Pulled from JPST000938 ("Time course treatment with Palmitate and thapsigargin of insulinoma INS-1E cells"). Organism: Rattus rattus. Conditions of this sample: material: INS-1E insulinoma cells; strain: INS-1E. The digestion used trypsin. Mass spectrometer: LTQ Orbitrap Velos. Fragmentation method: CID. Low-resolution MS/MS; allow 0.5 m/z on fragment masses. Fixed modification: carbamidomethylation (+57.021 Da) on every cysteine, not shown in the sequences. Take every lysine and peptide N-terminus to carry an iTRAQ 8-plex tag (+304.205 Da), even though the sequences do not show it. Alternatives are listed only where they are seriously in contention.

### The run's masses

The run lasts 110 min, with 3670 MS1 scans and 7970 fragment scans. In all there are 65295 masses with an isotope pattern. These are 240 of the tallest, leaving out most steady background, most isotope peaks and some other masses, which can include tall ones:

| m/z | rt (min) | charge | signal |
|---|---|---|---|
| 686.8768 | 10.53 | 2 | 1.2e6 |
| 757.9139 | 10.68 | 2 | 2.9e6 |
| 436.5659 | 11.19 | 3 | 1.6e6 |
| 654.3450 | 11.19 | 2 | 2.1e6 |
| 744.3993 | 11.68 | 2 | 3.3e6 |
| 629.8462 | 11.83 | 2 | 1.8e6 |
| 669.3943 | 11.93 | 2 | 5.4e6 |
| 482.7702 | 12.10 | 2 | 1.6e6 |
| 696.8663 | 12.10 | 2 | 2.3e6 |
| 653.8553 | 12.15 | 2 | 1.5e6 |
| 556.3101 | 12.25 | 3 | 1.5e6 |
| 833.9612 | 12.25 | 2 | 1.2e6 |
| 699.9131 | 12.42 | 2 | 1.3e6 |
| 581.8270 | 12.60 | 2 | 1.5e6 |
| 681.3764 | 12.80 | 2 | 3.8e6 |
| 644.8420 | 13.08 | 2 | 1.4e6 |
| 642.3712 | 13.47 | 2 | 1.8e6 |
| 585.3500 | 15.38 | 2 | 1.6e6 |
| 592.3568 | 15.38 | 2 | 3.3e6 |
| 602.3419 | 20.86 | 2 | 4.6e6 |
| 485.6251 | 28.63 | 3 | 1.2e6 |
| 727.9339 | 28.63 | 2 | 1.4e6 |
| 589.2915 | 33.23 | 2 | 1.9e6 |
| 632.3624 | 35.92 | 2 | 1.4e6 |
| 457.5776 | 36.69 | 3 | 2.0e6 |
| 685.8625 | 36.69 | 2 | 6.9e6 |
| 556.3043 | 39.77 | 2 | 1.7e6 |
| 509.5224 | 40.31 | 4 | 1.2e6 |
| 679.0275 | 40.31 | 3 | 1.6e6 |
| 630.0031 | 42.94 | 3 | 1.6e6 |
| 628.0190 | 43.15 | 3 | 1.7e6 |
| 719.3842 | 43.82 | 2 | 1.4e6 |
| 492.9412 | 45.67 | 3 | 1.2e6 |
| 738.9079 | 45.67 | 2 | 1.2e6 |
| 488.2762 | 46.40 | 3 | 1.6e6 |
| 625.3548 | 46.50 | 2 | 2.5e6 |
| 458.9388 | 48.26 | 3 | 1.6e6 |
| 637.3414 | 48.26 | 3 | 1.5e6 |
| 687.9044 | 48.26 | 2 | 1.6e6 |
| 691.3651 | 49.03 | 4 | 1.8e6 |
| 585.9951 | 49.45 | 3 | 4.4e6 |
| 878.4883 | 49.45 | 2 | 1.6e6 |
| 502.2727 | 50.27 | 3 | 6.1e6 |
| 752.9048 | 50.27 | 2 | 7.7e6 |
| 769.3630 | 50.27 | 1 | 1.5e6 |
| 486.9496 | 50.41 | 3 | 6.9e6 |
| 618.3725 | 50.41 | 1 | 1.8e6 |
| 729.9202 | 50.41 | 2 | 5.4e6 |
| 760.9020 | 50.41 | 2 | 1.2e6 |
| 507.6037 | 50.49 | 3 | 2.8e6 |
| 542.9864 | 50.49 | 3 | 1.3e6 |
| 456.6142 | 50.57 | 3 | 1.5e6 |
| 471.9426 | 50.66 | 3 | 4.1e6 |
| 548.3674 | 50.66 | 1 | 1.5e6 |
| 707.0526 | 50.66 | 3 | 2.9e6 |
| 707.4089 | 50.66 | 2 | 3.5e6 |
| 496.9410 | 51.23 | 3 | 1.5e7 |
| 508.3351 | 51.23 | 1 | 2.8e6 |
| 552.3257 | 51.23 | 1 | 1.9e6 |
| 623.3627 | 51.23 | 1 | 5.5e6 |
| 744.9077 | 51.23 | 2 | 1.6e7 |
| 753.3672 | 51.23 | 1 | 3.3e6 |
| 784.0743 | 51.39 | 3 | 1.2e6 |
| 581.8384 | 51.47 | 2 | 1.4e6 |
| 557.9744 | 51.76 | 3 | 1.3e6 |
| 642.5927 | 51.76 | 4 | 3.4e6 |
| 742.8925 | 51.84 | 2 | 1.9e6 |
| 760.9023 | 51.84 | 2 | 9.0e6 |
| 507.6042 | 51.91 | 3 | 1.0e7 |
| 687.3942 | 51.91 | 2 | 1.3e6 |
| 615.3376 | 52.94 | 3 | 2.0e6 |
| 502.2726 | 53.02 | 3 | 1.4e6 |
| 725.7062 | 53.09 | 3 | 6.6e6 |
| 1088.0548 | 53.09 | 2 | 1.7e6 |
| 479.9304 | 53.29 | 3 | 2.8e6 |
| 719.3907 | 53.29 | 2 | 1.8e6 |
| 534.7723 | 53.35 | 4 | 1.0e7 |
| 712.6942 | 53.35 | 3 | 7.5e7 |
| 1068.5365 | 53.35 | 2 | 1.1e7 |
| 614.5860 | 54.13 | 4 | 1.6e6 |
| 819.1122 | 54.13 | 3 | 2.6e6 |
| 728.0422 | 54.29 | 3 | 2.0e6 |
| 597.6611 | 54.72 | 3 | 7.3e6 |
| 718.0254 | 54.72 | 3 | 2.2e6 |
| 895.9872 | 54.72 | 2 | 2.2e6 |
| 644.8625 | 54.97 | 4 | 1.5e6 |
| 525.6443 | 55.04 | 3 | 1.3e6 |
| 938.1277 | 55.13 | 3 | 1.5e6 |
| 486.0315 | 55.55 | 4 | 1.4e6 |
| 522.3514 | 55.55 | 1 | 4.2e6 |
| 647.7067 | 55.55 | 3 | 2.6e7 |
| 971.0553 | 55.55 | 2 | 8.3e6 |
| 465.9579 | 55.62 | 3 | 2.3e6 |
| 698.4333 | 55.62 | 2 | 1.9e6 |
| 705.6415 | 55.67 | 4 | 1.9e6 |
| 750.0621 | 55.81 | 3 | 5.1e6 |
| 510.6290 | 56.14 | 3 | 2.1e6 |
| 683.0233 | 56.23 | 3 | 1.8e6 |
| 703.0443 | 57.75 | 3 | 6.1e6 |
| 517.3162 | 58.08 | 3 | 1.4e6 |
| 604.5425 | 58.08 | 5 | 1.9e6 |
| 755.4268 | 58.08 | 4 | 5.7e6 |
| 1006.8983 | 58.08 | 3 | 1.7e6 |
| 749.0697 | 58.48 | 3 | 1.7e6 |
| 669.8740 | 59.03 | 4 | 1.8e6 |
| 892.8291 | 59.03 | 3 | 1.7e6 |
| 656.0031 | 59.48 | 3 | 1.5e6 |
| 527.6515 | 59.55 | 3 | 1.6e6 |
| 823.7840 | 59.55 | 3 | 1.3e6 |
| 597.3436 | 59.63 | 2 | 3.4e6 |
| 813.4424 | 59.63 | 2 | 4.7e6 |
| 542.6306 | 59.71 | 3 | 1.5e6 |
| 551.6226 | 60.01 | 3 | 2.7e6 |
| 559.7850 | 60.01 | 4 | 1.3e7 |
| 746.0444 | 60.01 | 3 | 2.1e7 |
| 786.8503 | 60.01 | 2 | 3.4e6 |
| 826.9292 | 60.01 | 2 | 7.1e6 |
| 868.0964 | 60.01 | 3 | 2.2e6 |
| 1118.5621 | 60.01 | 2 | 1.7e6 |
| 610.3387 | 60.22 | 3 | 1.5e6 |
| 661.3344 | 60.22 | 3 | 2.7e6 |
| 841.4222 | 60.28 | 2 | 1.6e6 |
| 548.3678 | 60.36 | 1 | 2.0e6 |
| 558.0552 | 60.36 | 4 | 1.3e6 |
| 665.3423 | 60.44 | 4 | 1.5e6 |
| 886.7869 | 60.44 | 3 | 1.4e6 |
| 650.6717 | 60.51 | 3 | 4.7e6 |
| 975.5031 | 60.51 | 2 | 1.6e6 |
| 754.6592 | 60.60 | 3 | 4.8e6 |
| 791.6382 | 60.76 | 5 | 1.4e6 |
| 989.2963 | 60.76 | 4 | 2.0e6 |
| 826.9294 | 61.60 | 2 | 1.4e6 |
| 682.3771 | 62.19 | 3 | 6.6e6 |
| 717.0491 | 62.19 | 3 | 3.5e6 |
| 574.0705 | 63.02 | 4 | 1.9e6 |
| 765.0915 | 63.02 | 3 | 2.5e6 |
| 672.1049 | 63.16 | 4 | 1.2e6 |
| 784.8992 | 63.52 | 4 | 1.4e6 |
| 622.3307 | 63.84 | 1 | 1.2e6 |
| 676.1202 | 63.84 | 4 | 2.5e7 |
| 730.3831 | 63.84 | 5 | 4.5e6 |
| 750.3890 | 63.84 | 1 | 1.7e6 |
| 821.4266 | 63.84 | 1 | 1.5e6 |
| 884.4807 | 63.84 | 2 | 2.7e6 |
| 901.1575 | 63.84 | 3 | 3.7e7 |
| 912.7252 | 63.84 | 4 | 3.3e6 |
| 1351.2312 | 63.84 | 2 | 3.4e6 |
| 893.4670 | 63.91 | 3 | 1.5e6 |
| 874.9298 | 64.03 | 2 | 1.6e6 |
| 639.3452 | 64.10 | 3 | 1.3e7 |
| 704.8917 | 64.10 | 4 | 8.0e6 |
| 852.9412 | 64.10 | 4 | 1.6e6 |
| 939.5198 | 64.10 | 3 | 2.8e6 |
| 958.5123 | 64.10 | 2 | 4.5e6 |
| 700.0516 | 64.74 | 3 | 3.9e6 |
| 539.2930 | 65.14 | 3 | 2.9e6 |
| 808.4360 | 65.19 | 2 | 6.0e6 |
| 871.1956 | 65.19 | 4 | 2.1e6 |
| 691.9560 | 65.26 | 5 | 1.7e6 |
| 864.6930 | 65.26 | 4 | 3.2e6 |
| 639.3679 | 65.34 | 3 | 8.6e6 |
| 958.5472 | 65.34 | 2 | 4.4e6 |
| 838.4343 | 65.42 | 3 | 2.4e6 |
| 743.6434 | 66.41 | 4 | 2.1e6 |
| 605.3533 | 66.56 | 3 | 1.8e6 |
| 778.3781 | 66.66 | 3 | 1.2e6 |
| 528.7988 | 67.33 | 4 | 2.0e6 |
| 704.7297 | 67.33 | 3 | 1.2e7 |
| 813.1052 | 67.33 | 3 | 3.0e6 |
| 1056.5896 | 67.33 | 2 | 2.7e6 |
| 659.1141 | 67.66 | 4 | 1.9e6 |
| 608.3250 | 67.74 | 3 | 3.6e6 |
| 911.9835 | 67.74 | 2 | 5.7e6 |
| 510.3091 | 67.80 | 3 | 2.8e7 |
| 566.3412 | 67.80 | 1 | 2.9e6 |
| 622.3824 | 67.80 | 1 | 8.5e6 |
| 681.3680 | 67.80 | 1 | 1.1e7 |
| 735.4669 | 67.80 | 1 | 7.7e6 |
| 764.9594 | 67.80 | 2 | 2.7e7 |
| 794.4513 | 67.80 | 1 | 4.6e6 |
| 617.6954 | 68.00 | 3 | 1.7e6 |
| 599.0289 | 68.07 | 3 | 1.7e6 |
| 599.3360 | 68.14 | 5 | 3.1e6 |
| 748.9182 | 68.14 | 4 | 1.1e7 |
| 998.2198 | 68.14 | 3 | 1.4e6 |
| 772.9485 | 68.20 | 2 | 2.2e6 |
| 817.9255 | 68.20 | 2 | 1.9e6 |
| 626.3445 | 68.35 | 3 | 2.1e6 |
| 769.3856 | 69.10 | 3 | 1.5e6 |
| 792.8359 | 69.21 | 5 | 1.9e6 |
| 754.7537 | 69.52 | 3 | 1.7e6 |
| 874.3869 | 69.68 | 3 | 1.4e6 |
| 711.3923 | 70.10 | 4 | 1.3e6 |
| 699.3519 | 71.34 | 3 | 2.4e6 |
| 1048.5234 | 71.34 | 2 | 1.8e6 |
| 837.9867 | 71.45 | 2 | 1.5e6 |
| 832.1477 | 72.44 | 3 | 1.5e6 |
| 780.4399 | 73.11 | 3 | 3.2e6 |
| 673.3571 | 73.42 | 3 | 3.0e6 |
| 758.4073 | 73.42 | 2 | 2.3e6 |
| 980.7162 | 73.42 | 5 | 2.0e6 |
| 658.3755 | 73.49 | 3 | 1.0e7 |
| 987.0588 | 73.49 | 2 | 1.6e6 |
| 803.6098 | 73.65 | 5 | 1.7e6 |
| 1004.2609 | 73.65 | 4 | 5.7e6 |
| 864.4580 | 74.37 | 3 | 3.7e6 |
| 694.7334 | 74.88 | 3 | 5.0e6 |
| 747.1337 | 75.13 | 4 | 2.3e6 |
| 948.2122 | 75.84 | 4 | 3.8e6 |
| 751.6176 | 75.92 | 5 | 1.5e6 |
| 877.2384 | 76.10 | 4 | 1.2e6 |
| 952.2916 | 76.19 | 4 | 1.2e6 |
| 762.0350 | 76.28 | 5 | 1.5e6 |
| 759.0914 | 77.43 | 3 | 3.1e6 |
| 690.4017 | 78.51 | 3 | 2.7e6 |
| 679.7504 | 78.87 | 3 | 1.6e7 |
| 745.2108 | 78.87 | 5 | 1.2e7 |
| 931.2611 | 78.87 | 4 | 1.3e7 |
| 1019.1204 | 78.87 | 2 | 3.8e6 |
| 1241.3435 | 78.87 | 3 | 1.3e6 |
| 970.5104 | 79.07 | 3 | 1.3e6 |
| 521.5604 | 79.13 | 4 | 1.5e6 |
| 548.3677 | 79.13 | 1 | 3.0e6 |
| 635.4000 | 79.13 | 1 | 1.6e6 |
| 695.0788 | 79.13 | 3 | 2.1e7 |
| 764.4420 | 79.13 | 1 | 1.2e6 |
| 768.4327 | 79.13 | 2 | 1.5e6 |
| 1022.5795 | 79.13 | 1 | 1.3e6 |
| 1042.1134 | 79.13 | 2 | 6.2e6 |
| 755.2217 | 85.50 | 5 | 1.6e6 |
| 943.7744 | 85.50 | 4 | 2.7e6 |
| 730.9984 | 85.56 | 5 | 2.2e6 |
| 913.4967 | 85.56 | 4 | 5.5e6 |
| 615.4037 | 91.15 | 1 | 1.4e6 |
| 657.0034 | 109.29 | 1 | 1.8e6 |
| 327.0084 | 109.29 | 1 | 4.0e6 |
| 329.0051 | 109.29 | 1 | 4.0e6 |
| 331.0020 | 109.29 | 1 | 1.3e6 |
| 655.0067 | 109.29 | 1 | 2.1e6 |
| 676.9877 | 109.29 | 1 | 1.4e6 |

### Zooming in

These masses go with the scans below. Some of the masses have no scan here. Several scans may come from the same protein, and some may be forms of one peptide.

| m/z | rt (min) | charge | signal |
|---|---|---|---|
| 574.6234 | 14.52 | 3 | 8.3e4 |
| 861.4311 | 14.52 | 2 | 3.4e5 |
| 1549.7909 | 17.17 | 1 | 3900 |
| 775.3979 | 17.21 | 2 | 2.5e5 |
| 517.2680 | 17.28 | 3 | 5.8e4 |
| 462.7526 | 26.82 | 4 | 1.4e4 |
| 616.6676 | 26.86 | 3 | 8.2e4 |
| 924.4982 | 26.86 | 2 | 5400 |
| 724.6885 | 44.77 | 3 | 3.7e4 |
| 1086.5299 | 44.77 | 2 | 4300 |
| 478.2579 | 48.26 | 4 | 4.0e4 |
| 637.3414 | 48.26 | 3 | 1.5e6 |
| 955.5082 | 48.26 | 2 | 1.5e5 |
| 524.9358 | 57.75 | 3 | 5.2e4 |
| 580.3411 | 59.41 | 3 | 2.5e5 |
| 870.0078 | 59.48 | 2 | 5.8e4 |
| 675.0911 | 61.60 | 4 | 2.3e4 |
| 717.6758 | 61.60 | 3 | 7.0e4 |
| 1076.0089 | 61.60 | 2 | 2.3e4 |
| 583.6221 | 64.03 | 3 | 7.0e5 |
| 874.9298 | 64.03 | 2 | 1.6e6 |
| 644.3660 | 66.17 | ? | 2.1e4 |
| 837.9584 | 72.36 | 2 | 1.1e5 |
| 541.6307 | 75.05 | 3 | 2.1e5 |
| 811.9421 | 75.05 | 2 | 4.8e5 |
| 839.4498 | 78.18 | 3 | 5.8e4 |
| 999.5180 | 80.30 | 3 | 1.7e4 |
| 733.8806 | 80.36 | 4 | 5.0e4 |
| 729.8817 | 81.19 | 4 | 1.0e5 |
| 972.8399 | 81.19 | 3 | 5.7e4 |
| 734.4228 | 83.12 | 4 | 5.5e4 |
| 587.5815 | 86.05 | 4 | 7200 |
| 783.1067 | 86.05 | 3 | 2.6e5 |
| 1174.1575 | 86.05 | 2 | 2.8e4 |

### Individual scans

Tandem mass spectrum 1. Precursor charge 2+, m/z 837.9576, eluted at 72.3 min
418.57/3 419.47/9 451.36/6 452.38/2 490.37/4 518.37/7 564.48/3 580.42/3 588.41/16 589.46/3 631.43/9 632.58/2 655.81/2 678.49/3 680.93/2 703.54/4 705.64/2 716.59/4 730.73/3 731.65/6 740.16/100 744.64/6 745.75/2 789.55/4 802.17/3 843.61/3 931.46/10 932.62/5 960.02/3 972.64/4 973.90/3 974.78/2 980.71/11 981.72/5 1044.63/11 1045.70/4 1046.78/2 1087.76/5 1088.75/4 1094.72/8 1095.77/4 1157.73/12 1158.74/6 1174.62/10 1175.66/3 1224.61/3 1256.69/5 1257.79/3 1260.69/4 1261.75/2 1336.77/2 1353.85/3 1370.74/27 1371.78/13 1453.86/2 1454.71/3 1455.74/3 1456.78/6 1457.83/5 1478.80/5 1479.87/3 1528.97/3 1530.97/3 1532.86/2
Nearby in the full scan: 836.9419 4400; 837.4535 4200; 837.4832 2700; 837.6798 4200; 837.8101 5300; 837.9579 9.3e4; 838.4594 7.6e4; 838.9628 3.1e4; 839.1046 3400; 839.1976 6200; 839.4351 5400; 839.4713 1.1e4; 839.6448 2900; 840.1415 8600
Ranked matches: unknown

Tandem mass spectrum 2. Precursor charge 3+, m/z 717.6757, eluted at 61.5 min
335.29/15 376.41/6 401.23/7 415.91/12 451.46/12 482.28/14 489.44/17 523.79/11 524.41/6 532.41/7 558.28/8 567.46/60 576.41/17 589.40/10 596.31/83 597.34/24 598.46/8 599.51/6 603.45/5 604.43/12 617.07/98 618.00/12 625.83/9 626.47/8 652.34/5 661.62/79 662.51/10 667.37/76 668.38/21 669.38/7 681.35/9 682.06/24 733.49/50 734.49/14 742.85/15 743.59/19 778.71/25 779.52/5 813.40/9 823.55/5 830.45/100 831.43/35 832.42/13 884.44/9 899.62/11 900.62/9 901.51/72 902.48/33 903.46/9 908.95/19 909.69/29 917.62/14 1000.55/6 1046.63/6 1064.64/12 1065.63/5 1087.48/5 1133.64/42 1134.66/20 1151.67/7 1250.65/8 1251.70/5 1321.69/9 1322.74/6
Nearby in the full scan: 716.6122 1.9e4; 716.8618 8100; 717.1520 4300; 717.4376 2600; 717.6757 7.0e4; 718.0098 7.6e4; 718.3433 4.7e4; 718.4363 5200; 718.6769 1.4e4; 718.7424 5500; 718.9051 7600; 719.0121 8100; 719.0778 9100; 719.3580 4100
Ranked matches: {"AIDEPSFSVAYANM(ox)CR": "almost certain"}
From: Eukaryotic translation initiation factor 4 gamma, 3 (Eif4g3, A0A8I6A378, Rattus norvegicus)
Annotation:
y(2)+ 335.29
b(1)+ 376.41
y(6)++ or b(5)++ 415.91
y(7)++ 451.46
y(3)+ 482.28
b(2)+ 489.44
b(8)-H2O++ 567.46
a(3)+ or b(8)++ 576.41
y(4)+ 596.31
y(4)+ isotope 597.34
b(3)+ 604.43
b(9)-H2O++ 617.07
b(9)++ 625.83
b(10)++ or y(11)++ 661.62
y(5)+ 667.37
y(5)+ isotope 668.38
b(4)+ 733.49
b(4)+ isotope 734.49
b(11)++ 742.85
b(12)++ 778.71
y(6)-NH3+ 813.40
y(6)+ 830.45
y(6)+ isotope 831.43
y(7)-NH3+ 884.44
b(6)-H2O+ 899.62
y(7)+ 901.51
y(7)+ isotope 902.48
b(14)++ 908.95
b(6)+ 917.62
y(8)+ 1000.55
b(7)-H2O+ 1046.63
b(7)+ 1064.64
b(7)+ isotope 1065.63
y(9)+ 1087.48
b(8)-H2O+ 1133.64
b(8)-H2O+ isotope 1134.66
b(8)+ 1151.67
b(9)+ 1250.65
b(9)+ isotope 1251.70
y(11)+ 1321.69
y(11)+ isotope 1322.74

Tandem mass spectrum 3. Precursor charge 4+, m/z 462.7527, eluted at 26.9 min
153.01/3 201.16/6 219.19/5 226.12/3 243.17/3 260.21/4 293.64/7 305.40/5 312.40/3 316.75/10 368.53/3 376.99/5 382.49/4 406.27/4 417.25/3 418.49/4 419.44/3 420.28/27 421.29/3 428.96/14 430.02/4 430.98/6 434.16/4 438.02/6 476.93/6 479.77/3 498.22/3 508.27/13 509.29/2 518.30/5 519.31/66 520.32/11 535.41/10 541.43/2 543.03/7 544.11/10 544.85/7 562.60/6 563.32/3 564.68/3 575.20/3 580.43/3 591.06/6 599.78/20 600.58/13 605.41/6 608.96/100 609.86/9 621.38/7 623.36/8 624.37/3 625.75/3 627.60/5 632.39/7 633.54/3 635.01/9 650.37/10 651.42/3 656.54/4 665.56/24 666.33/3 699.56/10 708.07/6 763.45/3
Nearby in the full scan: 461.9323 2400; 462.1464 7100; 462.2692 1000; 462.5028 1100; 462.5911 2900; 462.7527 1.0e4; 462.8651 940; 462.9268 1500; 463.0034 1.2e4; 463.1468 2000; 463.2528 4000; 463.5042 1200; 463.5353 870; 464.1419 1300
Ranked matches: {"DVIEEHGPSEK": "almost certain"}
From: RNA-binding protein FXR1 (A0ABK0LNT8, Rattus norvegicus)
Annotation:
b(3)++ 316.75
b(1)+ 420.28
b(1)+ isotope 421.29
b(2)+ 519.31
b(2)+ isotope 520.32
y(7)-H2O++ 535.41
y(7)++ 544.11
y(2)+ 580.43
y(8)-H2O++ 599.78
y(8)++ 608.96
b(3)+ 632.39
b(3)+ isotope 633.54
b(9)++ 635.01
y(3)-NH3+ 650.37
y(3)-NH3+ isotope 651.42
y(9)++ 665.56
b(10)++ 699.56

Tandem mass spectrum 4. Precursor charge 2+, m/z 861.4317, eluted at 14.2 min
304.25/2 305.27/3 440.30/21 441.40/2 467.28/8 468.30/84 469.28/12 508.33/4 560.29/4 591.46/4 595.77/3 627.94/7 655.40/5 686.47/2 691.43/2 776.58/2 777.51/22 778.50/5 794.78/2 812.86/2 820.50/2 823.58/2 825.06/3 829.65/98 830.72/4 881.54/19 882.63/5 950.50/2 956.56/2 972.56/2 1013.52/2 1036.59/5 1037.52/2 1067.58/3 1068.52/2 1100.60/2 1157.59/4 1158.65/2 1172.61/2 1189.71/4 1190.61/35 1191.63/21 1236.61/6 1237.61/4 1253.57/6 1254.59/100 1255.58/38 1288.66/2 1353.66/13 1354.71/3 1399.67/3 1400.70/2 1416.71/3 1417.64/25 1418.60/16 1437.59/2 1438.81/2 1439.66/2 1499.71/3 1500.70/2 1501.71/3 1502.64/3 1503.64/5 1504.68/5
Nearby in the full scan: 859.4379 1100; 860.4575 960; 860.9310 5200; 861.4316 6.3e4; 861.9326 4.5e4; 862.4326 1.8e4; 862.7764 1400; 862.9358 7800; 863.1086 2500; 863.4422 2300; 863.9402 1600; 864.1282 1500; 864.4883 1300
Ranked matches: {"YPGSGDGEM(ox)GK": "almost certain"}
From: GDP-mannose 4,6 dehydratase (Gmds, F7FFK9, Rattus norvegicus)
Annotation:
a(1)+ 440.30
b(1)+ 468.30
b(1)+ isotope 469.28
y(2)+ 508.33
y(10)++ 627.94
y(3)+ 655.40
b(4)-H2O+ 691.43
y(5)-H2O+ 823.58
b(6)+ 881.54
b(6)+ isotope 882.63
y(6)+ 956.56
y(7)+ 1013.52
b(8)+ 1067.58
b(8)+ isotope 1068.52
y(8)+ 1100.60
y(9)+ 1157.59
y(9)+ isotope 1158.65
y(10)-H2O+ 1236.61
b(10)-H2O+ 1253.57
y(10)+ 1254.59
y(10)+ isotope 1255.58

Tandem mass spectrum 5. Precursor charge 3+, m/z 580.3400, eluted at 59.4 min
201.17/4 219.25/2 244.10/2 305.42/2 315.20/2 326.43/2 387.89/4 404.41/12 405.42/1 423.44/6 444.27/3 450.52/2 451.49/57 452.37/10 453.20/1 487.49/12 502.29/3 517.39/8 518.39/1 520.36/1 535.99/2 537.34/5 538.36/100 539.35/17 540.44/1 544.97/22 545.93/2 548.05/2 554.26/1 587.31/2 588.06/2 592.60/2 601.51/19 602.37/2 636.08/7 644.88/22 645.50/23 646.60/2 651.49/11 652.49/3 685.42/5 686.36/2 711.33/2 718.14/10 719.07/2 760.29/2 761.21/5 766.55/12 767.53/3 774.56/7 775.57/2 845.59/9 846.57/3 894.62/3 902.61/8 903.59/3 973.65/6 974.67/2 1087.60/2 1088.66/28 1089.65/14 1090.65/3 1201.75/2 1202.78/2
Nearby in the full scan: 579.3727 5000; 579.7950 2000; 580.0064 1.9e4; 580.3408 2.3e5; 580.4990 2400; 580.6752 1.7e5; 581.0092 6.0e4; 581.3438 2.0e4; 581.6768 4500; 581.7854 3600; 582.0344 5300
Ranked matches: {"VLQEAGADISK": "almost certain"}
From: N-acetyltaurine hydrolase (Pter, Q63530, Rattus norvegicus)
Annotation:
b(1)+ 404.41
b(1)+ isotope 405.42
b(5)++ 423.44
y(1)+ 451.49
y(1)+ isotope 452.37
b(7)++ 487.49
b(2)+ 517.39
b(2)+ isotope 518.39
b(8)-H2O++ 535.99
y(2)+ 538.36
y(2)+ isotope 539.35
b(8)++ 544.97
b(9)++ 601.51
b(10)-H2O++ 636.08
b(10)++ 644.88
b(3)+ 645.50
b(3)+ isotope 646.60
y(3)+ 651.49
y(3)+ isotope 652.49
y(4)+ 766.55
y(4)+ isotope 767.53
b(4)+ 774.56
b(4)+ isotope 775.57
b(5)+ 845.59
b(5)+ isotope 846.57
y(6)+ 894.62
b(6)+ 902.61
b(6)+ isotope 903.59
b(7)+ 973.65
b(7)+ isotope 974.67
b(8)+ 1088.66
b(8)+ isotope 1089.65
b(9)+ 1201.75
b(9)+ isotope 1202.78

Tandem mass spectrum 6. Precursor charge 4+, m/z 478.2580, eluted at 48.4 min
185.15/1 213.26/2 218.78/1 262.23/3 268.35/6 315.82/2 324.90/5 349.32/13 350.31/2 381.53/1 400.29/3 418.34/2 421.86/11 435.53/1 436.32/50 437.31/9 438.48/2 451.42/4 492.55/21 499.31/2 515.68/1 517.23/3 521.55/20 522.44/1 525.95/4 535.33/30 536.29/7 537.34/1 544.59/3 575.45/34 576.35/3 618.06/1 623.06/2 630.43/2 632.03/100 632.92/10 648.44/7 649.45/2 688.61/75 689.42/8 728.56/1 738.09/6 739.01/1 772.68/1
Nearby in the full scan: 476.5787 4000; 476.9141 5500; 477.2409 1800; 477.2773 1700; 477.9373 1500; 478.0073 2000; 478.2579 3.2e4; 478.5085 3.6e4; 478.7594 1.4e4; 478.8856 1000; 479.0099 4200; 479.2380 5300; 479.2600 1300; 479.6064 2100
Ranked matches: {"SEREDEVLLVSSSR": "almost certain"}
From: Diphosphoinositol polyphosphate phosphohydrolase 3-alpha (Nudt11, D3ZYH3, Rattus norvegicus)
Annotation:
y(2)+ 262.23
y(5)++ 268.35
y(6)++ 324.90
y(3)+ 349.32
y(3)+ isotope 350.31
y(8)-H2O++ 421.86
y(4)+ 436.32
y(4)+ isotope 437.31
b(6)++ 525.95
y(5)+ 535.33
y(5)+ isotope 536.29
b(7)++ 575.45
b(8)-H2O++ 623.06
b(8)++ 632.03
y(6)+ 648.44
b(9)++ 688.61
b(10)++ 738.09

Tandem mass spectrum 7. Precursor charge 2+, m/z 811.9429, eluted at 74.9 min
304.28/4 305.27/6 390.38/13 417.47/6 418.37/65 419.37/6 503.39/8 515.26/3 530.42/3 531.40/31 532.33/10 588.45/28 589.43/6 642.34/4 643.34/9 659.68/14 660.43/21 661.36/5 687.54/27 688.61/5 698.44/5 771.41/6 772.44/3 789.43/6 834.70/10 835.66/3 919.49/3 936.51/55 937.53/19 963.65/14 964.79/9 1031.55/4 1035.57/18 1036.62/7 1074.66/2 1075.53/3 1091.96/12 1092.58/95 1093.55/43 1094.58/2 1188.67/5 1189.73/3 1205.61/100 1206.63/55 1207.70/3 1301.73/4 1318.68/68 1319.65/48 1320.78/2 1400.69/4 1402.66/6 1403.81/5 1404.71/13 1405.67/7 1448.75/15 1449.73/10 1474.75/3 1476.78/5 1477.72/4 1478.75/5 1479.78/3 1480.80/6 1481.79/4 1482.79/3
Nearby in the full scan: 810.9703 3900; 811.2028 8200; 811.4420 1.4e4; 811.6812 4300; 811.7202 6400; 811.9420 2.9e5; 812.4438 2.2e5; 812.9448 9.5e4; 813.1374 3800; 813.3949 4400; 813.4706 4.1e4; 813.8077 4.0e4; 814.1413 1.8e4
Ranked matches: {"LLGVFEQNQDR": "almost certain"}
From: Diphosphoinositol polyphosphate phosphohydrolase 3-alpha (Nudt11, D3ZYH3, Rattus norvegicus)
Annotation:
a(1)+ 390.38
b(1)+ or y(3)+ 418.37
a(2)+ 503.39
y(4)-NH3+ 515.26
b(2)+ 531.40
y(4)+ 532.33
b(3)+ 588.45
b(3)+ isotope 589.43
y(5)-H2O+ 642.34
y(5)-NH3+ 643.34
a(4)+ 659.68
y(5)+ 660.43
y(5)+ isotope 661.36
b(4)+ 687.54
b(4)+ isotope 688.61
y(6)-H2O+ 771.41
y(6)+ 789.43
b(5)+ 834.70
b(5)+ isotope 835.66
y(7)-NH3+ 919.49
y(7)+ 936.51
y(7)+ isotope 937.53
b(6)+ 963.65
b(6)+ isotope 964.79
y(8)+ 1035.57
y(8)+ isotope 1036.62
y(9)-NH3+ 1075.53
y(9)+ 1092.58
y(9)+ isotope 1093.55
y(10)+ 1205.61
y(10)+ isotope 1206.63
b(10)+ 1448.75
b(10)+ isotope 1449.73

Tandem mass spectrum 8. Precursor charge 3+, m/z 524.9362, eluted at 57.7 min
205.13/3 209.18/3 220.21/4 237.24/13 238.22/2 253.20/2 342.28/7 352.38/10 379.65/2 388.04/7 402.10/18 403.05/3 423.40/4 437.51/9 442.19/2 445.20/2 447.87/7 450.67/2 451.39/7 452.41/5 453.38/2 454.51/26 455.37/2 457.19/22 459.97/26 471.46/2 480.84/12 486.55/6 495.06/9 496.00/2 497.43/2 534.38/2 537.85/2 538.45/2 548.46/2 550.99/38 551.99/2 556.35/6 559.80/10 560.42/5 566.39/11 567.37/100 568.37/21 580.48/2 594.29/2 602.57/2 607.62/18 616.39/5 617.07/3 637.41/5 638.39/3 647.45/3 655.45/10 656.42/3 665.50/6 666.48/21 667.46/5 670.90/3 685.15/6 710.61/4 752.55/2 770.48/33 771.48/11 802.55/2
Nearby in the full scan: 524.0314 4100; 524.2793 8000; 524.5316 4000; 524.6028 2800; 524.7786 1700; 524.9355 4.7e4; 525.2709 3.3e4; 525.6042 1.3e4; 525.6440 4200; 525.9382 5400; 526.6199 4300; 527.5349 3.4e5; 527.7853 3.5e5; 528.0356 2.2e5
Ranked matches: {"FDVHDVTLHAD": "almost certain"}
From: Elongation factor 2 (Eef2, P05197, Rattus norvegicus)
Annotation:
y(2)+ 205.13
y(3)+ 342.28
y(8)++ 454.51
b(9)+++ 457.19
b(5)++ 459.97
b(10)+++ 480.84
y(9)-H2O++ 495.06
b(7)-H2O++ 550.99
y(5)+ 556.35
b(7)++ 559.80
b(2)+ 567.37
b(2)+ isotope 568.37
b(8)-H2O++ 607.62
b(8)++ 616.39
y(6)+ 655.45
y(6)+ isotope 656.42
b(3)+ 666.48
b(3)+ isotope 667.46
b(9)++ 685.15
y(7)+ 770.48
y(7)+ isotope 771.48

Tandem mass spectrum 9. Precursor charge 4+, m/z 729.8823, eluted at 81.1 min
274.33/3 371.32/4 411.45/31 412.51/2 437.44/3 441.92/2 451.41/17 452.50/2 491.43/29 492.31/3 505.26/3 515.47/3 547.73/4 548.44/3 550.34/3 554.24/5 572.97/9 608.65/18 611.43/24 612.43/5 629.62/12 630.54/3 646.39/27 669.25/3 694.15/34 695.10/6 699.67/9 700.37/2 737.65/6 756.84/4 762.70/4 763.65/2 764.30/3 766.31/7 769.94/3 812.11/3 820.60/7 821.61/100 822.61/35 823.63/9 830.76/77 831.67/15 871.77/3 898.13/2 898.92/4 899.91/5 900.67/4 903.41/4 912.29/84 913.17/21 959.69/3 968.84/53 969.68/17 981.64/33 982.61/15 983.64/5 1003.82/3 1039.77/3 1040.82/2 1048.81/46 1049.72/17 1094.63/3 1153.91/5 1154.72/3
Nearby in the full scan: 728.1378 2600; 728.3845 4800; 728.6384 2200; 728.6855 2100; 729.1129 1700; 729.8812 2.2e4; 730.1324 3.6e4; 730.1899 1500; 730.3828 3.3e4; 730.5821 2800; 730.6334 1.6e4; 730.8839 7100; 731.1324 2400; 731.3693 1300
Ranked matches: {"IHVDLFDLESGEYLCPLCK": "almost certain"}
From: E3 ubiquitin-protein ligase (Ubr1, D5MTG9, Rattus norvegicus)
Annotation:
y(4)++ 411.45
y(1)+ 451.41
y(1)+ isotope 452.50
y(5)++ 491.43
b(7)++ 572.97
y(2)+ 611.43
y(2)+ isotope 612.43
b(8)++ or y(7)++ 629.62
b(9)++ 694.15
b(10)++ 737.65
y(4)+ 821.61
y(4)+ isotope 822.61
b(12)++ or y(11)++ 830.76
b(13)++ 912.29
b(14)++ 968.84
y(5)+ 981.64
y(5)+ isotope 982.61
b(15)++ 1048.81
y(6)+ 1094.63
b(17)++ 1153.91

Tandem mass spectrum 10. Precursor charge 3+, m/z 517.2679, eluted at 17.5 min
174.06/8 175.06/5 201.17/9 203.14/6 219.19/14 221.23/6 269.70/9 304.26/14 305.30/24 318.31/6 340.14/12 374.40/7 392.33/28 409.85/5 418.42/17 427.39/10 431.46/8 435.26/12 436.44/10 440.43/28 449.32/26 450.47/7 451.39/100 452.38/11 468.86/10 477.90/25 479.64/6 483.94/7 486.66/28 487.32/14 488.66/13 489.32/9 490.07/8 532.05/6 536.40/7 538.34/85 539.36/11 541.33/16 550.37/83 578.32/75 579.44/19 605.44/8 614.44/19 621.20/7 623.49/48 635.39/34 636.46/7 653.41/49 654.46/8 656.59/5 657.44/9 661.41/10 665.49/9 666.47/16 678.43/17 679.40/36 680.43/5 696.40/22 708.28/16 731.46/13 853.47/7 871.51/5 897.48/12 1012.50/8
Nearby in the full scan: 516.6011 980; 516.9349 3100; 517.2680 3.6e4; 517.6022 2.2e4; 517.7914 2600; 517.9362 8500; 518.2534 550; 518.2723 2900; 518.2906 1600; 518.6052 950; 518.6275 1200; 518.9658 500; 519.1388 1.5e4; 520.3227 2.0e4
Ranked matches: {"SGETW(diox)DSK": "highly likely"}
From: Dipeptidyl peptidase 3 (Dpp3, O55096, Rattus norvegicus)
Annotation:
y(2)++ 269.70
b(4)++ 340.14
b(1)+ 392.33
y(4)-H2O++ 427.39
b(5)-H2O++ 440.43
b(2)+ 449.32
b(2)+ isotope 450.47
y(1)+ 451.39
y(1)+ isotope 452.38
y(5)-H2O++ 477.90
y(5)++ 486.66
y(2)+ 538.34
y(2)+ isotope 539.36
b(7)-H2O++ 541.33
a(3)+ or b(7)++ 550.37
b(3)+ 578.32
b(3)+ isotope 579.44
y(3)-H2O+ 635.39
y(3)+ 653.41
y(3)+ isotope 654.46
b(4)-H2O+ 661.41
b(4)+ 679.40
b(4)+ isotope 680.43
y(4)-H2O+ 853.47
y(4)+ 871.51
b(5)+ 897.48
b(6)+ 1012.50

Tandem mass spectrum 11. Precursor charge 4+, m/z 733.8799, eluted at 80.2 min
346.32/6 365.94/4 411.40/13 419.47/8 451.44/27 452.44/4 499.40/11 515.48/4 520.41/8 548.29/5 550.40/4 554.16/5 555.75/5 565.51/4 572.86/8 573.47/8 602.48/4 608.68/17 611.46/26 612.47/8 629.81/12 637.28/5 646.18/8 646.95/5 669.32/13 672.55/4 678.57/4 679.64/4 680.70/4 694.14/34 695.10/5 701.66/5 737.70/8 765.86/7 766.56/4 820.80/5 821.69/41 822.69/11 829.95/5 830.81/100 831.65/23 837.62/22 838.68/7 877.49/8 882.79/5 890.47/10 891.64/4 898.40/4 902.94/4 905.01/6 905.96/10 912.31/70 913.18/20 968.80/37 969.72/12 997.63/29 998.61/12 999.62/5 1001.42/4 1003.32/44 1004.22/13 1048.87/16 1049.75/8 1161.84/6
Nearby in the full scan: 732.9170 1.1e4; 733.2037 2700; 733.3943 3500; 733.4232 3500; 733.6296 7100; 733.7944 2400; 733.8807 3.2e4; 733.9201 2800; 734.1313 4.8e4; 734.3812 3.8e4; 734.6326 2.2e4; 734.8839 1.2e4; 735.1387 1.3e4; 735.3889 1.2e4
Against scan 9, the neutral mass is about 15.99 Da heavier. Shared peaks include scan 9's b(7)++, b(9)++, b(10)++, b(13)++, b(14)++, b(15)++, y(1)+ and y(2)+. Shifted by that mass, divided by the ion's charge: scan 9's b(17)++ to 1161.84, y(4)+ to 837.62, y(4)++ to 419.47, y(5)+ to 997.63, y(5)++ to 499.40.
Ranked matches: {"IHVDLFDLESGEYLCP(ox)LCK": "more likely than not"}
From: E3 ubiquitin-protein ligase (Ubr1, D5MTG9, Rattus norvegicus), if the peptide is right
Annotation:
y(4)++ 419.47
y(1)+ 451.44
y(1)+ isotope 452.44
y(5)++ 499.40
b(6)++ 515.48
b(7)++ 572.86
y(2)+ 611.46
y(2)+ isotope 612.47
b(8)++ 629.81
b(9)++ 694.14
b(10)++ 737.70
b(12)-H2O++ 821.69
b(12)++ 830.81
y(4)+ 837.62
b(5)+ 882.79
b(13)++ 912.31
b(14)++ 968.80
y(5)+ 997.63
y(5)+ isotope 998.61
b(15)++ 1048.87
b(17)++ 1161.84

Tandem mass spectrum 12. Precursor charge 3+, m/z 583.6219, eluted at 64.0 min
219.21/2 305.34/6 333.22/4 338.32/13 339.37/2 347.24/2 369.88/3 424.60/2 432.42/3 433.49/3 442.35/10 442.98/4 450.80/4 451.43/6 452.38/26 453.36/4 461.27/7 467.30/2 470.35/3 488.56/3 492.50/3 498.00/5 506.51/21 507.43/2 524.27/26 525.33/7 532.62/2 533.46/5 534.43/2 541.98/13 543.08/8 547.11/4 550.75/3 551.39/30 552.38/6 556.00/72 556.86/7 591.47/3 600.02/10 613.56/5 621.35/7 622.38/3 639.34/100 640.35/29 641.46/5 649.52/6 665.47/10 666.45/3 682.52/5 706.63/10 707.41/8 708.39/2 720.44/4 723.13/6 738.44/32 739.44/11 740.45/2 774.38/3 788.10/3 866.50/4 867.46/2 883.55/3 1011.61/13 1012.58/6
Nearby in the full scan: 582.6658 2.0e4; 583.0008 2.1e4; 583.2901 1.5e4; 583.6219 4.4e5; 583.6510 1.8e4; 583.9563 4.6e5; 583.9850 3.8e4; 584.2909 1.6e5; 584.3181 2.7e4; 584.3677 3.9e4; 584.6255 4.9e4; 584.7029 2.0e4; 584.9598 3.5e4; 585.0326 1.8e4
Ranked matches: {"FVNW(diox)QVDGEYR": "highly likely"}
From: Mitochondrial import receptor subunit TOM40 homolog (Tomm40, Q75Q40, Rattus norvegicus)
Annotation:
y(2)+ 338.32
y(6)++ 369.88
b(4)++ 442.35
b(1)+ 452.38
b(1)+ isotope 453.36
y(3)+ 467.30
b(5)++ 506.51
y(4)+ 524.27
y(4)+ isotope 525.33
b(2)-H2O+ 533.46
b(2)+ 551.39
b(2)+ isotope 552.38
b(6)++ 556.00
y(9)++ 600.02
y(5)-H2O+ 621.35
y(5)-H2O+ isotope 622.38
y(5)+ 639.34
y(5)+ isotope 640.35
y(10)++ 649.52
b(3)+ 665.47
b(3)+ isotope 666.45
b(9)++ 706.63
y(6)-H2O+ 720.44
y(6)+ 738.44
y(6)+ isotope 739.44
b(10)++ 788.10
b(4)+ 883.55
b(5)+ 1011.61
b(5)+ isotope 1012.58

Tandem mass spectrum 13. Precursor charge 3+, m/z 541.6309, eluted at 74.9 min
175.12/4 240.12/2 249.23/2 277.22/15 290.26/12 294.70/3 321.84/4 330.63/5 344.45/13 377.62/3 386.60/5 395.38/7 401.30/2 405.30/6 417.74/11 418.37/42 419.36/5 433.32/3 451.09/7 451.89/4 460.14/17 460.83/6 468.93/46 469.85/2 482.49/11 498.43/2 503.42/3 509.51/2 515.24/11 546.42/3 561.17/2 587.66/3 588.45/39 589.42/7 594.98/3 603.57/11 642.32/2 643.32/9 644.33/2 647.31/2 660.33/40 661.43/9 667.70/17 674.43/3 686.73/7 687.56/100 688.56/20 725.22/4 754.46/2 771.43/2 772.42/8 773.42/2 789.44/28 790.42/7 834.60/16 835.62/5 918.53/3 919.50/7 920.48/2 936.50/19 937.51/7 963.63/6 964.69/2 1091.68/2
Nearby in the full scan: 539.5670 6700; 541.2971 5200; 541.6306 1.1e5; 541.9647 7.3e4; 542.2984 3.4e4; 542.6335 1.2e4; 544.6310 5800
The same neutral mass as scan 7, at another charge and at about the same time. The peaks in common include that scan's b(3)+, b(4)+, b(5)+, b(6)+, y(5)+, y(6)+ and y(7)+.
Ranked matches: {"LLGVFEQNQDR": "almost certain"}
From: Diphosphoinositol polyphosphate phosphohydrolase 3-alpha (Nudt11, D3ZYH3, Rattus norvegicus)
Annotation:
y(1)+ 175.12
y(2)+ 290.26
y(5)++ 330.63
b(4)++ 344.45
y(6)++ 395.38
y(3)-NH3+ 401.30
b(5)++ 417.74
b(1)+ or y(3)+ 418.37
y(7)++ 468.93
b(6)++ 482.49
a(2)+ 503.42
y(4)-NH3+ 515.24
b(7)++ 546.42
b(3)+ 588.45
b(3)+ isotope 589.42
b(8)++ or y(10)++ 603.57
y(5)-NH3+ 643.32
y(5)-NH3+ isotope 644.33
y(5)+ 660.33
y(5)+ isotope 661.43
b(9)++ 667.70
b(4)+ 687.56
b(4)+ isotope 688.56
y(6)-H2O+ 771.43
y(6)-NH3+ 772.42
y(6)-NH3+ isotope 773.42
y(6)+ 789.44
y(6)+ isotope 790.42
b(5)+ 834.60
b(5)+ isotope 835.62
y(7)-NH3+ 919.50
y(7)-NH3+ isotope 920.48
y(7)+ 936.50
y(7)+ isotope 937.51
b(6)+ 963.63
b(6)+ isotope 964.69
b(7)+ 1091.68

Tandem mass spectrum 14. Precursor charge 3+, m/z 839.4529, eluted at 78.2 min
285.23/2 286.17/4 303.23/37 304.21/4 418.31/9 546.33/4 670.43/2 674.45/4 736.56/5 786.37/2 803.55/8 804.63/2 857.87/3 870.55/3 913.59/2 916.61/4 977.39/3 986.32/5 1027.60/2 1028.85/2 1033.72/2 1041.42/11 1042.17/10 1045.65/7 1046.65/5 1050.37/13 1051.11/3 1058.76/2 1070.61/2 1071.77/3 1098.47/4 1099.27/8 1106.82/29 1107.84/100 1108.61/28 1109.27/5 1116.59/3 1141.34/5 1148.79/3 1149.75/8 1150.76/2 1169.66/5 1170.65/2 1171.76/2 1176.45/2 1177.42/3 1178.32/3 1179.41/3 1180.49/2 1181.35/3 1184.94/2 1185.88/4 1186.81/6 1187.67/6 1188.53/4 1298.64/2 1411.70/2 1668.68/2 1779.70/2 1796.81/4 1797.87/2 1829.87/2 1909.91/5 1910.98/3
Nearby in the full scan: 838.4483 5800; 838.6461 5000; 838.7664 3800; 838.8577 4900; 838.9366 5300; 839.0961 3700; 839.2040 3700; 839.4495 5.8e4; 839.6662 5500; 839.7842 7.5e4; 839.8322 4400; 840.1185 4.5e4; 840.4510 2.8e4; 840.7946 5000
Ranked matches: {"LQQELEAANQSLAELRDQR": "almost certain"}
From: GRIP1-associated protein 1 (Gripap1, Q9JHZ4, Rattus norvegicus)
Annotation:
y(2)-H2O+ 285.23
y(2)-NH3+ 286.17
y(2)+ 303.23
b(1)+ or y(3)+ 418.31
b(2)+ 546.33
b(3)+ 674.45
y(13)++ 736.56
b(4)+ 803.55
b(4)+ isotope 804.63
y(7)-NH3+ 870.55
b(5)+ 916.61
y(17)++ 986.32
b(6)+ 1045.65
b(6)+ isotope 1046.65
b(16)++ or y(18)++ 1050.37
y(9)-NH3+ 1070.61
b(17)++ 1107.84
b(7)+ 1116.59
b(8)-H2O+ 1169.66
b(18)++ 1171.76
b(10)-H2O+ 1411.70

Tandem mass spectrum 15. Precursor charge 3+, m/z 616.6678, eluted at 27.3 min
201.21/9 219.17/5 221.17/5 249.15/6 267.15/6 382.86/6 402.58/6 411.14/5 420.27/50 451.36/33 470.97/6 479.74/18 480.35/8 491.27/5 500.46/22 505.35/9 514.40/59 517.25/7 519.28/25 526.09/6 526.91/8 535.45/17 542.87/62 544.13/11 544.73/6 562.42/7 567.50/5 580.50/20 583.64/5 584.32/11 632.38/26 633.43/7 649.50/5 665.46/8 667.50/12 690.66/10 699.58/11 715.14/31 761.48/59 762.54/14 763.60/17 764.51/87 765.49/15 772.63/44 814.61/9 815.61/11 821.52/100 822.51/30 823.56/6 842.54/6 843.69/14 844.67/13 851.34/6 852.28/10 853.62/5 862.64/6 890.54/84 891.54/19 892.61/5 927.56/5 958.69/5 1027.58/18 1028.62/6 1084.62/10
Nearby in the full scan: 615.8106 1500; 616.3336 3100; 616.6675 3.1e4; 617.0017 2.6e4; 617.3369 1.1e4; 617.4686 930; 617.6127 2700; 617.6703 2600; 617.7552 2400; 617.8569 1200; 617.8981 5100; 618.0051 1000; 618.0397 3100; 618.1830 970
Same neutral mass as scan 3, in a different charge state and at about the same time. Shared peaks include that scan's b(1)+, b(2)+, b(3)+, b(10)++, y(2)+ and y(9)++.
Ranked matches: {"DVIEEHGPSEK": "almost certain"}
From: RNA-binding protein FXR1 (A0ABK0LNT8, Rattus norvegicus)
Annotation:
y(4)++ 382.86
b(1)+ 420.27
y(1)+ 451.36
y(6)++ 479.74
a(2)+ 491.27
b(6)-H2O++ 505.35
b(6)++ 514.40
b(2)+ 519.28
y(7)-H2O++ 535.45
b(7)++ 542.87
y(2)-H2O+ 562.42
y(2)+ 580.50
b(3)+ 632.38
b(3)+ isotope 633.43
y(3)-H2O+ 649.50
y(9)++ 665.46
y(3)+ 667.50
b(10)-H2O++ 690.66
b(10)++ 699.58
y(10)++ 715.14
b(4)+ 761.48
b(4)+ isotope 762.54
y(4)+ 764.51
y(4)+ isotope 765.49
y(5)+ 821.52
y(5)+ isotope 822.51
b(5)+ 890.54
b(5)+ isotope 891.54
y(6)+ 958.69
b(6)+ 1027.58
b(6)+ isotope 1028.62
b(7)+ 1084.62

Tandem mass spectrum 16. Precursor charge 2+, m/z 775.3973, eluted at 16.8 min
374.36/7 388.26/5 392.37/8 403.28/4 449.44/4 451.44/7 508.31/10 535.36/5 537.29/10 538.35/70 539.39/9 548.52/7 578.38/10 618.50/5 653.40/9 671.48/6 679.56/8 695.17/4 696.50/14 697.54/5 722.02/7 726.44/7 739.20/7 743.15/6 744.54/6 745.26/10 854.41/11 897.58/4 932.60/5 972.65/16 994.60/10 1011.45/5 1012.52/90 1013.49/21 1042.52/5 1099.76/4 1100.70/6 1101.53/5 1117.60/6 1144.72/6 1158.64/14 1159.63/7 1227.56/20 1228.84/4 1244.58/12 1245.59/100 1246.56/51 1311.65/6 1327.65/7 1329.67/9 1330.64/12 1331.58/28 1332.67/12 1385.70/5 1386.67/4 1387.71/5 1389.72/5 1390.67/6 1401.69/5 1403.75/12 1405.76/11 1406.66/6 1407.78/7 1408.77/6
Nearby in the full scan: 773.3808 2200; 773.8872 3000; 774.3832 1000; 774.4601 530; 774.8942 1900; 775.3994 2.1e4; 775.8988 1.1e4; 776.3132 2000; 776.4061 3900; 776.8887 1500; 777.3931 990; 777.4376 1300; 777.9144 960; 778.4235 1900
The same neutral mass as scan 10, at another charge. Shared peaks include that scan's b(2)+, b(3)+, b(4)+, b(5)+, b(6)+, y(1)+, y(2)+ and y(3)+.
Ranked matches: {"SGETW(diox)DSK": "highly likely"}
From: Dipeptidyl peptidase 3 (Dpp3, O55096, Rattus norvegicus)
Annotation:
b(1)+ 392.37
b(2)+ 449.44
y(1)+ 451.44
y(2)+ 538.35
y(2)+ isotope 539.39
b(3)+ 578.38
y(3)+ 653.40
b(4)+ 679.56
y(4)-NH3+ 854.41
b(5)+ 897.58
y(5)+ 972.65
b(6)-H2O+ 994.60
b(6)+ 1012.52
b(6)+ isotope 1013.49
y(7)+ 1158.64
y(7)+ isotope 1159.63

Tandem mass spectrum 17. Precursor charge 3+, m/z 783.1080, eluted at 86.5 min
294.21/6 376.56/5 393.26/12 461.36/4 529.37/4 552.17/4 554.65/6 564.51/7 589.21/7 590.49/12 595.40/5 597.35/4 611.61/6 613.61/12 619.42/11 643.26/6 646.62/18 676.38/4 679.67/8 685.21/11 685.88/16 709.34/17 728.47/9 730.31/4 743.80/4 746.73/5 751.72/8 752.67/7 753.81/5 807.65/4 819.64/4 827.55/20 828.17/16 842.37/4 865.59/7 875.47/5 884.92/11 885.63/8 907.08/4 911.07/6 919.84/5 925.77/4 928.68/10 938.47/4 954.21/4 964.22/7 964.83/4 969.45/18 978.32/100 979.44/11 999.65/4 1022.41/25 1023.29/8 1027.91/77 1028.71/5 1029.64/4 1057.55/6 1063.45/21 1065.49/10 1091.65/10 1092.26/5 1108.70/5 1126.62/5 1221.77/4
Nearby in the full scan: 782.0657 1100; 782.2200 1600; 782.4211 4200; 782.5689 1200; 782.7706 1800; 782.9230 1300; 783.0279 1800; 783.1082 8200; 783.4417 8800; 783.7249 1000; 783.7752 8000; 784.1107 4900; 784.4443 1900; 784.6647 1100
Ranked matches: {"GVQYLNEIKDSVVAGF": "almost certain"}
From: Elongation factor 2 (Eef2, P05197, Rattus norvegicus)
Annotation:
y(3)+ 294.21
y(4)+ 393.26
b(2)+ 461.36
b(3)+ 589.21
y(10)++ 685.21
b(9)++ 827.55
b(5)+ 865.59
b(10)++ 884.92
b(11)++ 928.68
b(12)-H2O++ or b(12)-NH3++ 969.45
b(12)++ 978.32
b(13)++ 1027.91
b(14)++ 1063.45
b(15)++ or b(7)-NH3+ 1091.65
y(8)+ 1126.62
b(8)+ 1221.77

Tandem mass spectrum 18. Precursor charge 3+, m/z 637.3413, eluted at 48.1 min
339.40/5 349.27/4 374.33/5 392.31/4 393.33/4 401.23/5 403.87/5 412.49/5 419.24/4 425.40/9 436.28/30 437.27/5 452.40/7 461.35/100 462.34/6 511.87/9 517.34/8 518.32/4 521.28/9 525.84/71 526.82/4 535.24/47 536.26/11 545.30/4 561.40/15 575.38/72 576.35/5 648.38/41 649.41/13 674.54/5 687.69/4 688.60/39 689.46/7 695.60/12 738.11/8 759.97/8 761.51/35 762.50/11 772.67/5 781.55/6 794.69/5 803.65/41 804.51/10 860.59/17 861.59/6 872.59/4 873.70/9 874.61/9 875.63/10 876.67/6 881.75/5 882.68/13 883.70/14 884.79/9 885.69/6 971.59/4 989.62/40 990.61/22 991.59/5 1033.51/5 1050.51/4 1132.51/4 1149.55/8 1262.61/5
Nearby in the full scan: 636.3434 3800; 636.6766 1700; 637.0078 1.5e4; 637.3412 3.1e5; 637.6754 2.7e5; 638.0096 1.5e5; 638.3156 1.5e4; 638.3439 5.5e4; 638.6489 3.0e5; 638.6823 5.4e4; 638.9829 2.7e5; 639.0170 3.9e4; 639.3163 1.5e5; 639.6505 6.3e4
Same neutral mass as scan 6, at another charge and at about the same time. The peaks in common include scan 6's b(6)++, b(7)++, b(9)++, b(10)++, y(3)+, y(4)+, y(5)+ and y(6)+.
Ranked matches: {"SEREDEVLLVSSSR": "almost certain"}
From: Diphosphoinositol polyphosphate phosphohydrolase 3-alpha (Nudt11, D3ZYH3, Rattus norvegicus)
Annotation:
b(3)++ 339.40
y(3)+ 349.27
b(1)+ 392.31
b(4)++ 403.87
y(4)-NH3+ 419.24
y(4)+ 436.28
y(4)+ isotope 437.27
b(5)++ 461.35
y(5)-H2O+ 517.34
b(2)+ 521.28
b(6)++ 525.84
y(5)+ 535.24
y(5)+ isotope 536.26
b(7)++ 575.38
y(6)+ 648.38
b(9)++ 688.60
y(12)++ 695.60
b(10)++ 738.11
y(13)++ 759.97
y(7)+ 761.51
y(7)+ isotope 762.50
b(11)++ 781.55
y(8)+ 860.59
y(8)+ isotope 861.59
y(9)-H2O+ 971.59
y(9)+ 989.62
y(9)+ isotope 990.61
b(6)-NH3+ 1033.51
b(6)+ 1050.51
b(7)+ 1149.55
b(8)+ 1262.61

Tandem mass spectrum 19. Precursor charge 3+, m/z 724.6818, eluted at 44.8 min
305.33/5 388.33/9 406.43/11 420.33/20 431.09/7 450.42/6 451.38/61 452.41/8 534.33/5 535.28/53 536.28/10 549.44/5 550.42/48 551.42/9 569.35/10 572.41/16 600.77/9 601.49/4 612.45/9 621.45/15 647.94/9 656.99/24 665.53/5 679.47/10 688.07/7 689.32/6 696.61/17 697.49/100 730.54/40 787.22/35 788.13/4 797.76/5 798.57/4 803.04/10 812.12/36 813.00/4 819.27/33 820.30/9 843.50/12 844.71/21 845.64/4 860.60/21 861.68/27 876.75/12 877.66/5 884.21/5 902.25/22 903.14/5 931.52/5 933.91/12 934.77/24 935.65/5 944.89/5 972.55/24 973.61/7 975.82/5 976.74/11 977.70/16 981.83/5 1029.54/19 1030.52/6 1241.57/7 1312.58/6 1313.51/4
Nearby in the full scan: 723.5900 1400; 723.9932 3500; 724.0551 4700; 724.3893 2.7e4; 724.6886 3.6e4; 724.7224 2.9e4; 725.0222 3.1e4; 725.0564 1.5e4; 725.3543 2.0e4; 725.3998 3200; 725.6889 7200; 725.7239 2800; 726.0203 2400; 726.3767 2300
Ranked matches: {"TYGGCEGPDAM(ox)YVK": "highly likely"}
From: Elongin-C (Eloc, P83941, Rattus norvegicus)
Annotation:
b(1)+ 406.43
y(1)+ 451.38
y(1)+ isotope 452.41
y(2)+ 550.42
b(2)+ 569.35
y(7)++ 572.41
y(8)++ 600.77
b(9)-H2O++ 612.45
b(9)++ 621.45
b(10)-H2O++ 647.94
b(10)++ 656.99
b(11)++ 730.54
b(12)++ 812.12
b(5)+ 843.50
y(4)+ 860.60
b(13)++ 861.68
y(13)++ 884.21
y(5)+ 931.52
b(6)+ 972.55
b(6)+ isotope 973.61
b(7)+ 1029.54
b(7)+ isotope 1030.52
b(9)+ 1241.57
b(10)+ 1312.58
b(10)+ isotope 1313.51

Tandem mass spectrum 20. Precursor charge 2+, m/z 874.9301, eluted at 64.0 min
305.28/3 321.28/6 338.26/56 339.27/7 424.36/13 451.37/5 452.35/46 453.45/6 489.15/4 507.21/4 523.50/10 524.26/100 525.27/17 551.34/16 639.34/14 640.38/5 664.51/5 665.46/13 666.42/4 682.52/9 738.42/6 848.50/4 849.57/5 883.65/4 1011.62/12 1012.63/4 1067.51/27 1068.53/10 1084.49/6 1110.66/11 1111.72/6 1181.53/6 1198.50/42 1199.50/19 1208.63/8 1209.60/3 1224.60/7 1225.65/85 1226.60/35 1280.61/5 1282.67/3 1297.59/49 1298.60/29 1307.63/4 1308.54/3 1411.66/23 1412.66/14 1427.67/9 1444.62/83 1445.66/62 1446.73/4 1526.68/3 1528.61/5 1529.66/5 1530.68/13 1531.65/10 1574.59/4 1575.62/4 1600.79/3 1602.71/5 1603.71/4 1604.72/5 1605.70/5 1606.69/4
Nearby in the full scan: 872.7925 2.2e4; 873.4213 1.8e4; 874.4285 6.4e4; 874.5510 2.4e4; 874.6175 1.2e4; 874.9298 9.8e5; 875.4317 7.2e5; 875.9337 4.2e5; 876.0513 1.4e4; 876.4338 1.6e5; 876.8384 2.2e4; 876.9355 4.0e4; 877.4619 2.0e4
Same neutral mass as scan 12, in a different charge state and at about the same time. The peaks in common include scan 12's b(2)+, b(3)+, b(4)+, b(5)+, y(2)+, y(4)+, y(5)+ and y(6)+.
Ranked matches: {"FVNW(diox)QVDGEYR": "highly likely"}
From: Mitochondrial import receptor subunit TOM40 homolog (Tomm40, Q75Q40, Rattus norvegicus)
Annotation:
y(2)-NH3+ 321.28
y(2)+ 338.26
a(1)+ 424.36
b(1)+ 452.35
b(1)+ isotope 453.45
y(4)-NH3+ 507.21
a(2)+ 523.50
y(4)+ 524.26
y(4)+ isotope 525.27
b(2)+ 551.34
y(5)+ 639.34
y(5)+ isotope 640.38
b(3)+ 665.46
b(3)+ isotope 666.42
y(6)+ 738.42
y(7)-H2O+ 848.50
b(4)+ 883.65
b(5)+ 1011.62
b(5)+ isotope 1012.63
y(8)-NH3+ 1067.51
y(8)-NH3+ isotope 1068.53
y(8)+ 1084.49
b(6)+ 1110.66
b(6)+ isotope 1111.72
y(9)-NH3+ 1181.53
y(9)+ 1198.50
y(9)+ isotope 1199.50
b(7)-NH3+ 1208.63
b(7)-NH3+ isotope 1209.60
b(7)+ 1225.65
b(7)+ isotope 1226.60
y(10)-NH3+ 1280.61
b(8)+ 1282.67
y(10)+ 1297.59
y(10)+ isotope 1298.60
b(9)+ 1411.66
b(9)+ isotope 1412.66

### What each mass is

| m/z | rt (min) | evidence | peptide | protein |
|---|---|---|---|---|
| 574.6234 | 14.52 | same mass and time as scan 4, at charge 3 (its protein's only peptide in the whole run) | YPGSGDGEM(ox)GK | Gmds (rests on one peptide) |
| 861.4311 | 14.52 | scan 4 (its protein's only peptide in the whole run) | YPGSGDGEM(ox)GK | Gmds (rests on one peptide) |
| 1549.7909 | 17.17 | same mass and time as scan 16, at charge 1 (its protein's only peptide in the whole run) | SGETW(diox)DSK | Dpp3 (rests on one peptide) |
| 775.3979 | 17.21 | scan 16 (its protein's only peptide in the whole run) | SGETW(diox)DSK | Dpp3 (rests on one peptide) |
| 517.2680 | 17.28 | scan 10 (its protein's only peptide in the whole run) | SGETW(diox)DSK | Dpp3 (rests on one peptide) |
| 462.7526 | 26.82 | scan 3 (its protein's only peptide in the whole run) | DVIEEHGPSEK | RNA-binding protein FXR1 (A0ABK0LNT8) (rests on one peptide) |
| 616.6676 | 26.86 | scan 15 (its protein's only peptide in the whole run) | DVIEEHGPSEK | RNA-binding protein FXR1 (A0ABK0LNT8) (rests on one peptide) |
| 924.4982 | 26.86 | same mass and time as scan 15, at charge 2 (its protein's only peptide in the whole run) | DVIEEHGPSEK | RNA-binding protein FXR1 (A0ABK0LNT8) (rests on one peptide) |
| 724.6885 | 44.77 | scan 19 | TYGGCEGPDAM(ox)YVK | Eloc |
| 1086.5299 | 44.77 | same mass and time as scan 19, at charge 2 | TYGGCEGPDAM(ox)YVK | Eloc |
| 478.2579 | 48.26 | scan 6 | SEREDEVLLVSSSR | Nudt11 |
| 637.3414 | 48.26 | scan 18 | SEREDEVLLVSSSR | Nudt11 |
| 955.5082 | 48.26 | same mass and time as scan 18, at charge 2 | SEREDEVLLVSSSR | Nudt11 |
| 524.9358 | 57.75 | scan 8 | FDVHDVTLHAD | Eef2 |
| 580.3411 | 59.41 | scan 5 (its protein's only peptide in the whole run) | VLQEAGADISK | Pter (rests on one peptide) |
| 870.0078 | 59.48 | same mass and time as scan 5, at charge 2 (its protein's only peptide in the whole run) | VLQEAGADISK | Pter (rests on one peptide) |
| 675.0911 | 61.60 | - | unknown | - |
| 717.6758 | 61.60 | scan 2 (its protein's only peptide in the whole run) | AIDEPSFSVAYANM(ox)CR | Eif4g3 (rests on one peptide) |
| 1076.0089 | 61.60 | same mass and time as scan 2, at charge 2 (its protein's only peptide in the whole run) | AIDEPSFSVAYANM(ox)CR | Eif4g3 (rests on one peptide) |
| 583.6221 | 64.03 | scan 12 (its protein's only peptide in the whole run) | FVNW(diox)QVDGEYR | Tomm40 (rests on one peptide) |
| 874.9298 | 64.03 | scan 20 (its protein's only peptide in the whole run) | FVNW(diox)QVDGEYR | Tomm40 (rests on one peptide) |
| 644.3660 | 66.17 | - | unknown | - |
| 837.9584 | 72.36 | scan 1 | unknown | - |
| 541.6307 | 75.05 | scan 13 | LLGVFEQNQDR | Nudt11 |
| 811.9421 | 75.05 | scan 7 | LLGVFEQNQDR | Nudt11 |
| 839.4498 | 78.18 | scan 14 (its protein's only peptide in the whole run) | LQQELEAANQSLAELRDQR | Gripap1 (rests on one peptide) |
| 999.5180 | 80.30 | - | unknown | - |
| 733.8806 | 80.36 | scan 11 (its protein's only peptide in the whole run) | IHVDLFDLESGEYLCP(ox)LCK (uncertain) | Ubr1, if the peptide is right (rests on one peptide) |
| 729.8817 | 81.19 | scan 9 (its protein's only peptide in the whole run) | IHVDLFDLESGEYLCPLCK | Ubr1 (rests on one peptide) |
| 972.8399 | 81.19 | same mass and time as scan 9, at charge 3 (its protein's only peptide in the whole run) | IHVDLFDLESGEYLCPLCK | Ubr1 (rests on one peptide) |
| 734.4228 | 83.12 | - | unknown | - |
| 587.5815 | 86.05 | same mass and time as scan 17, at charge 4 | GVQYLNEIKDSVVAGF | Eef2 |
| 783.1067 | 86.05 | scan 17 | GVQYLNEIKDSVVAGF | Eef2 |
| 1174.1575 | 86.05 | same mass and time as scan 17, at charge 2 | GVQYLNEIKDSVVAGF | Eef2 |

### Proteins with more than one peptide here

- Scans 6, 7, 13 and 18: 2 peptides of Diphosphoinositol polyphosphate phosphohydrolase 3-alpha (Nudt11, D3ZYH3, Rattus norvegicus). These scans cover residues 27-40 and 79-89 of its 164 residues.
- Scans 8 and 17: 2 peptides of Elongation factor 2 (Eef2, P05197, Rattus norvegicus). These scans cover residues 668-683 and 702-712 of its 858 residues.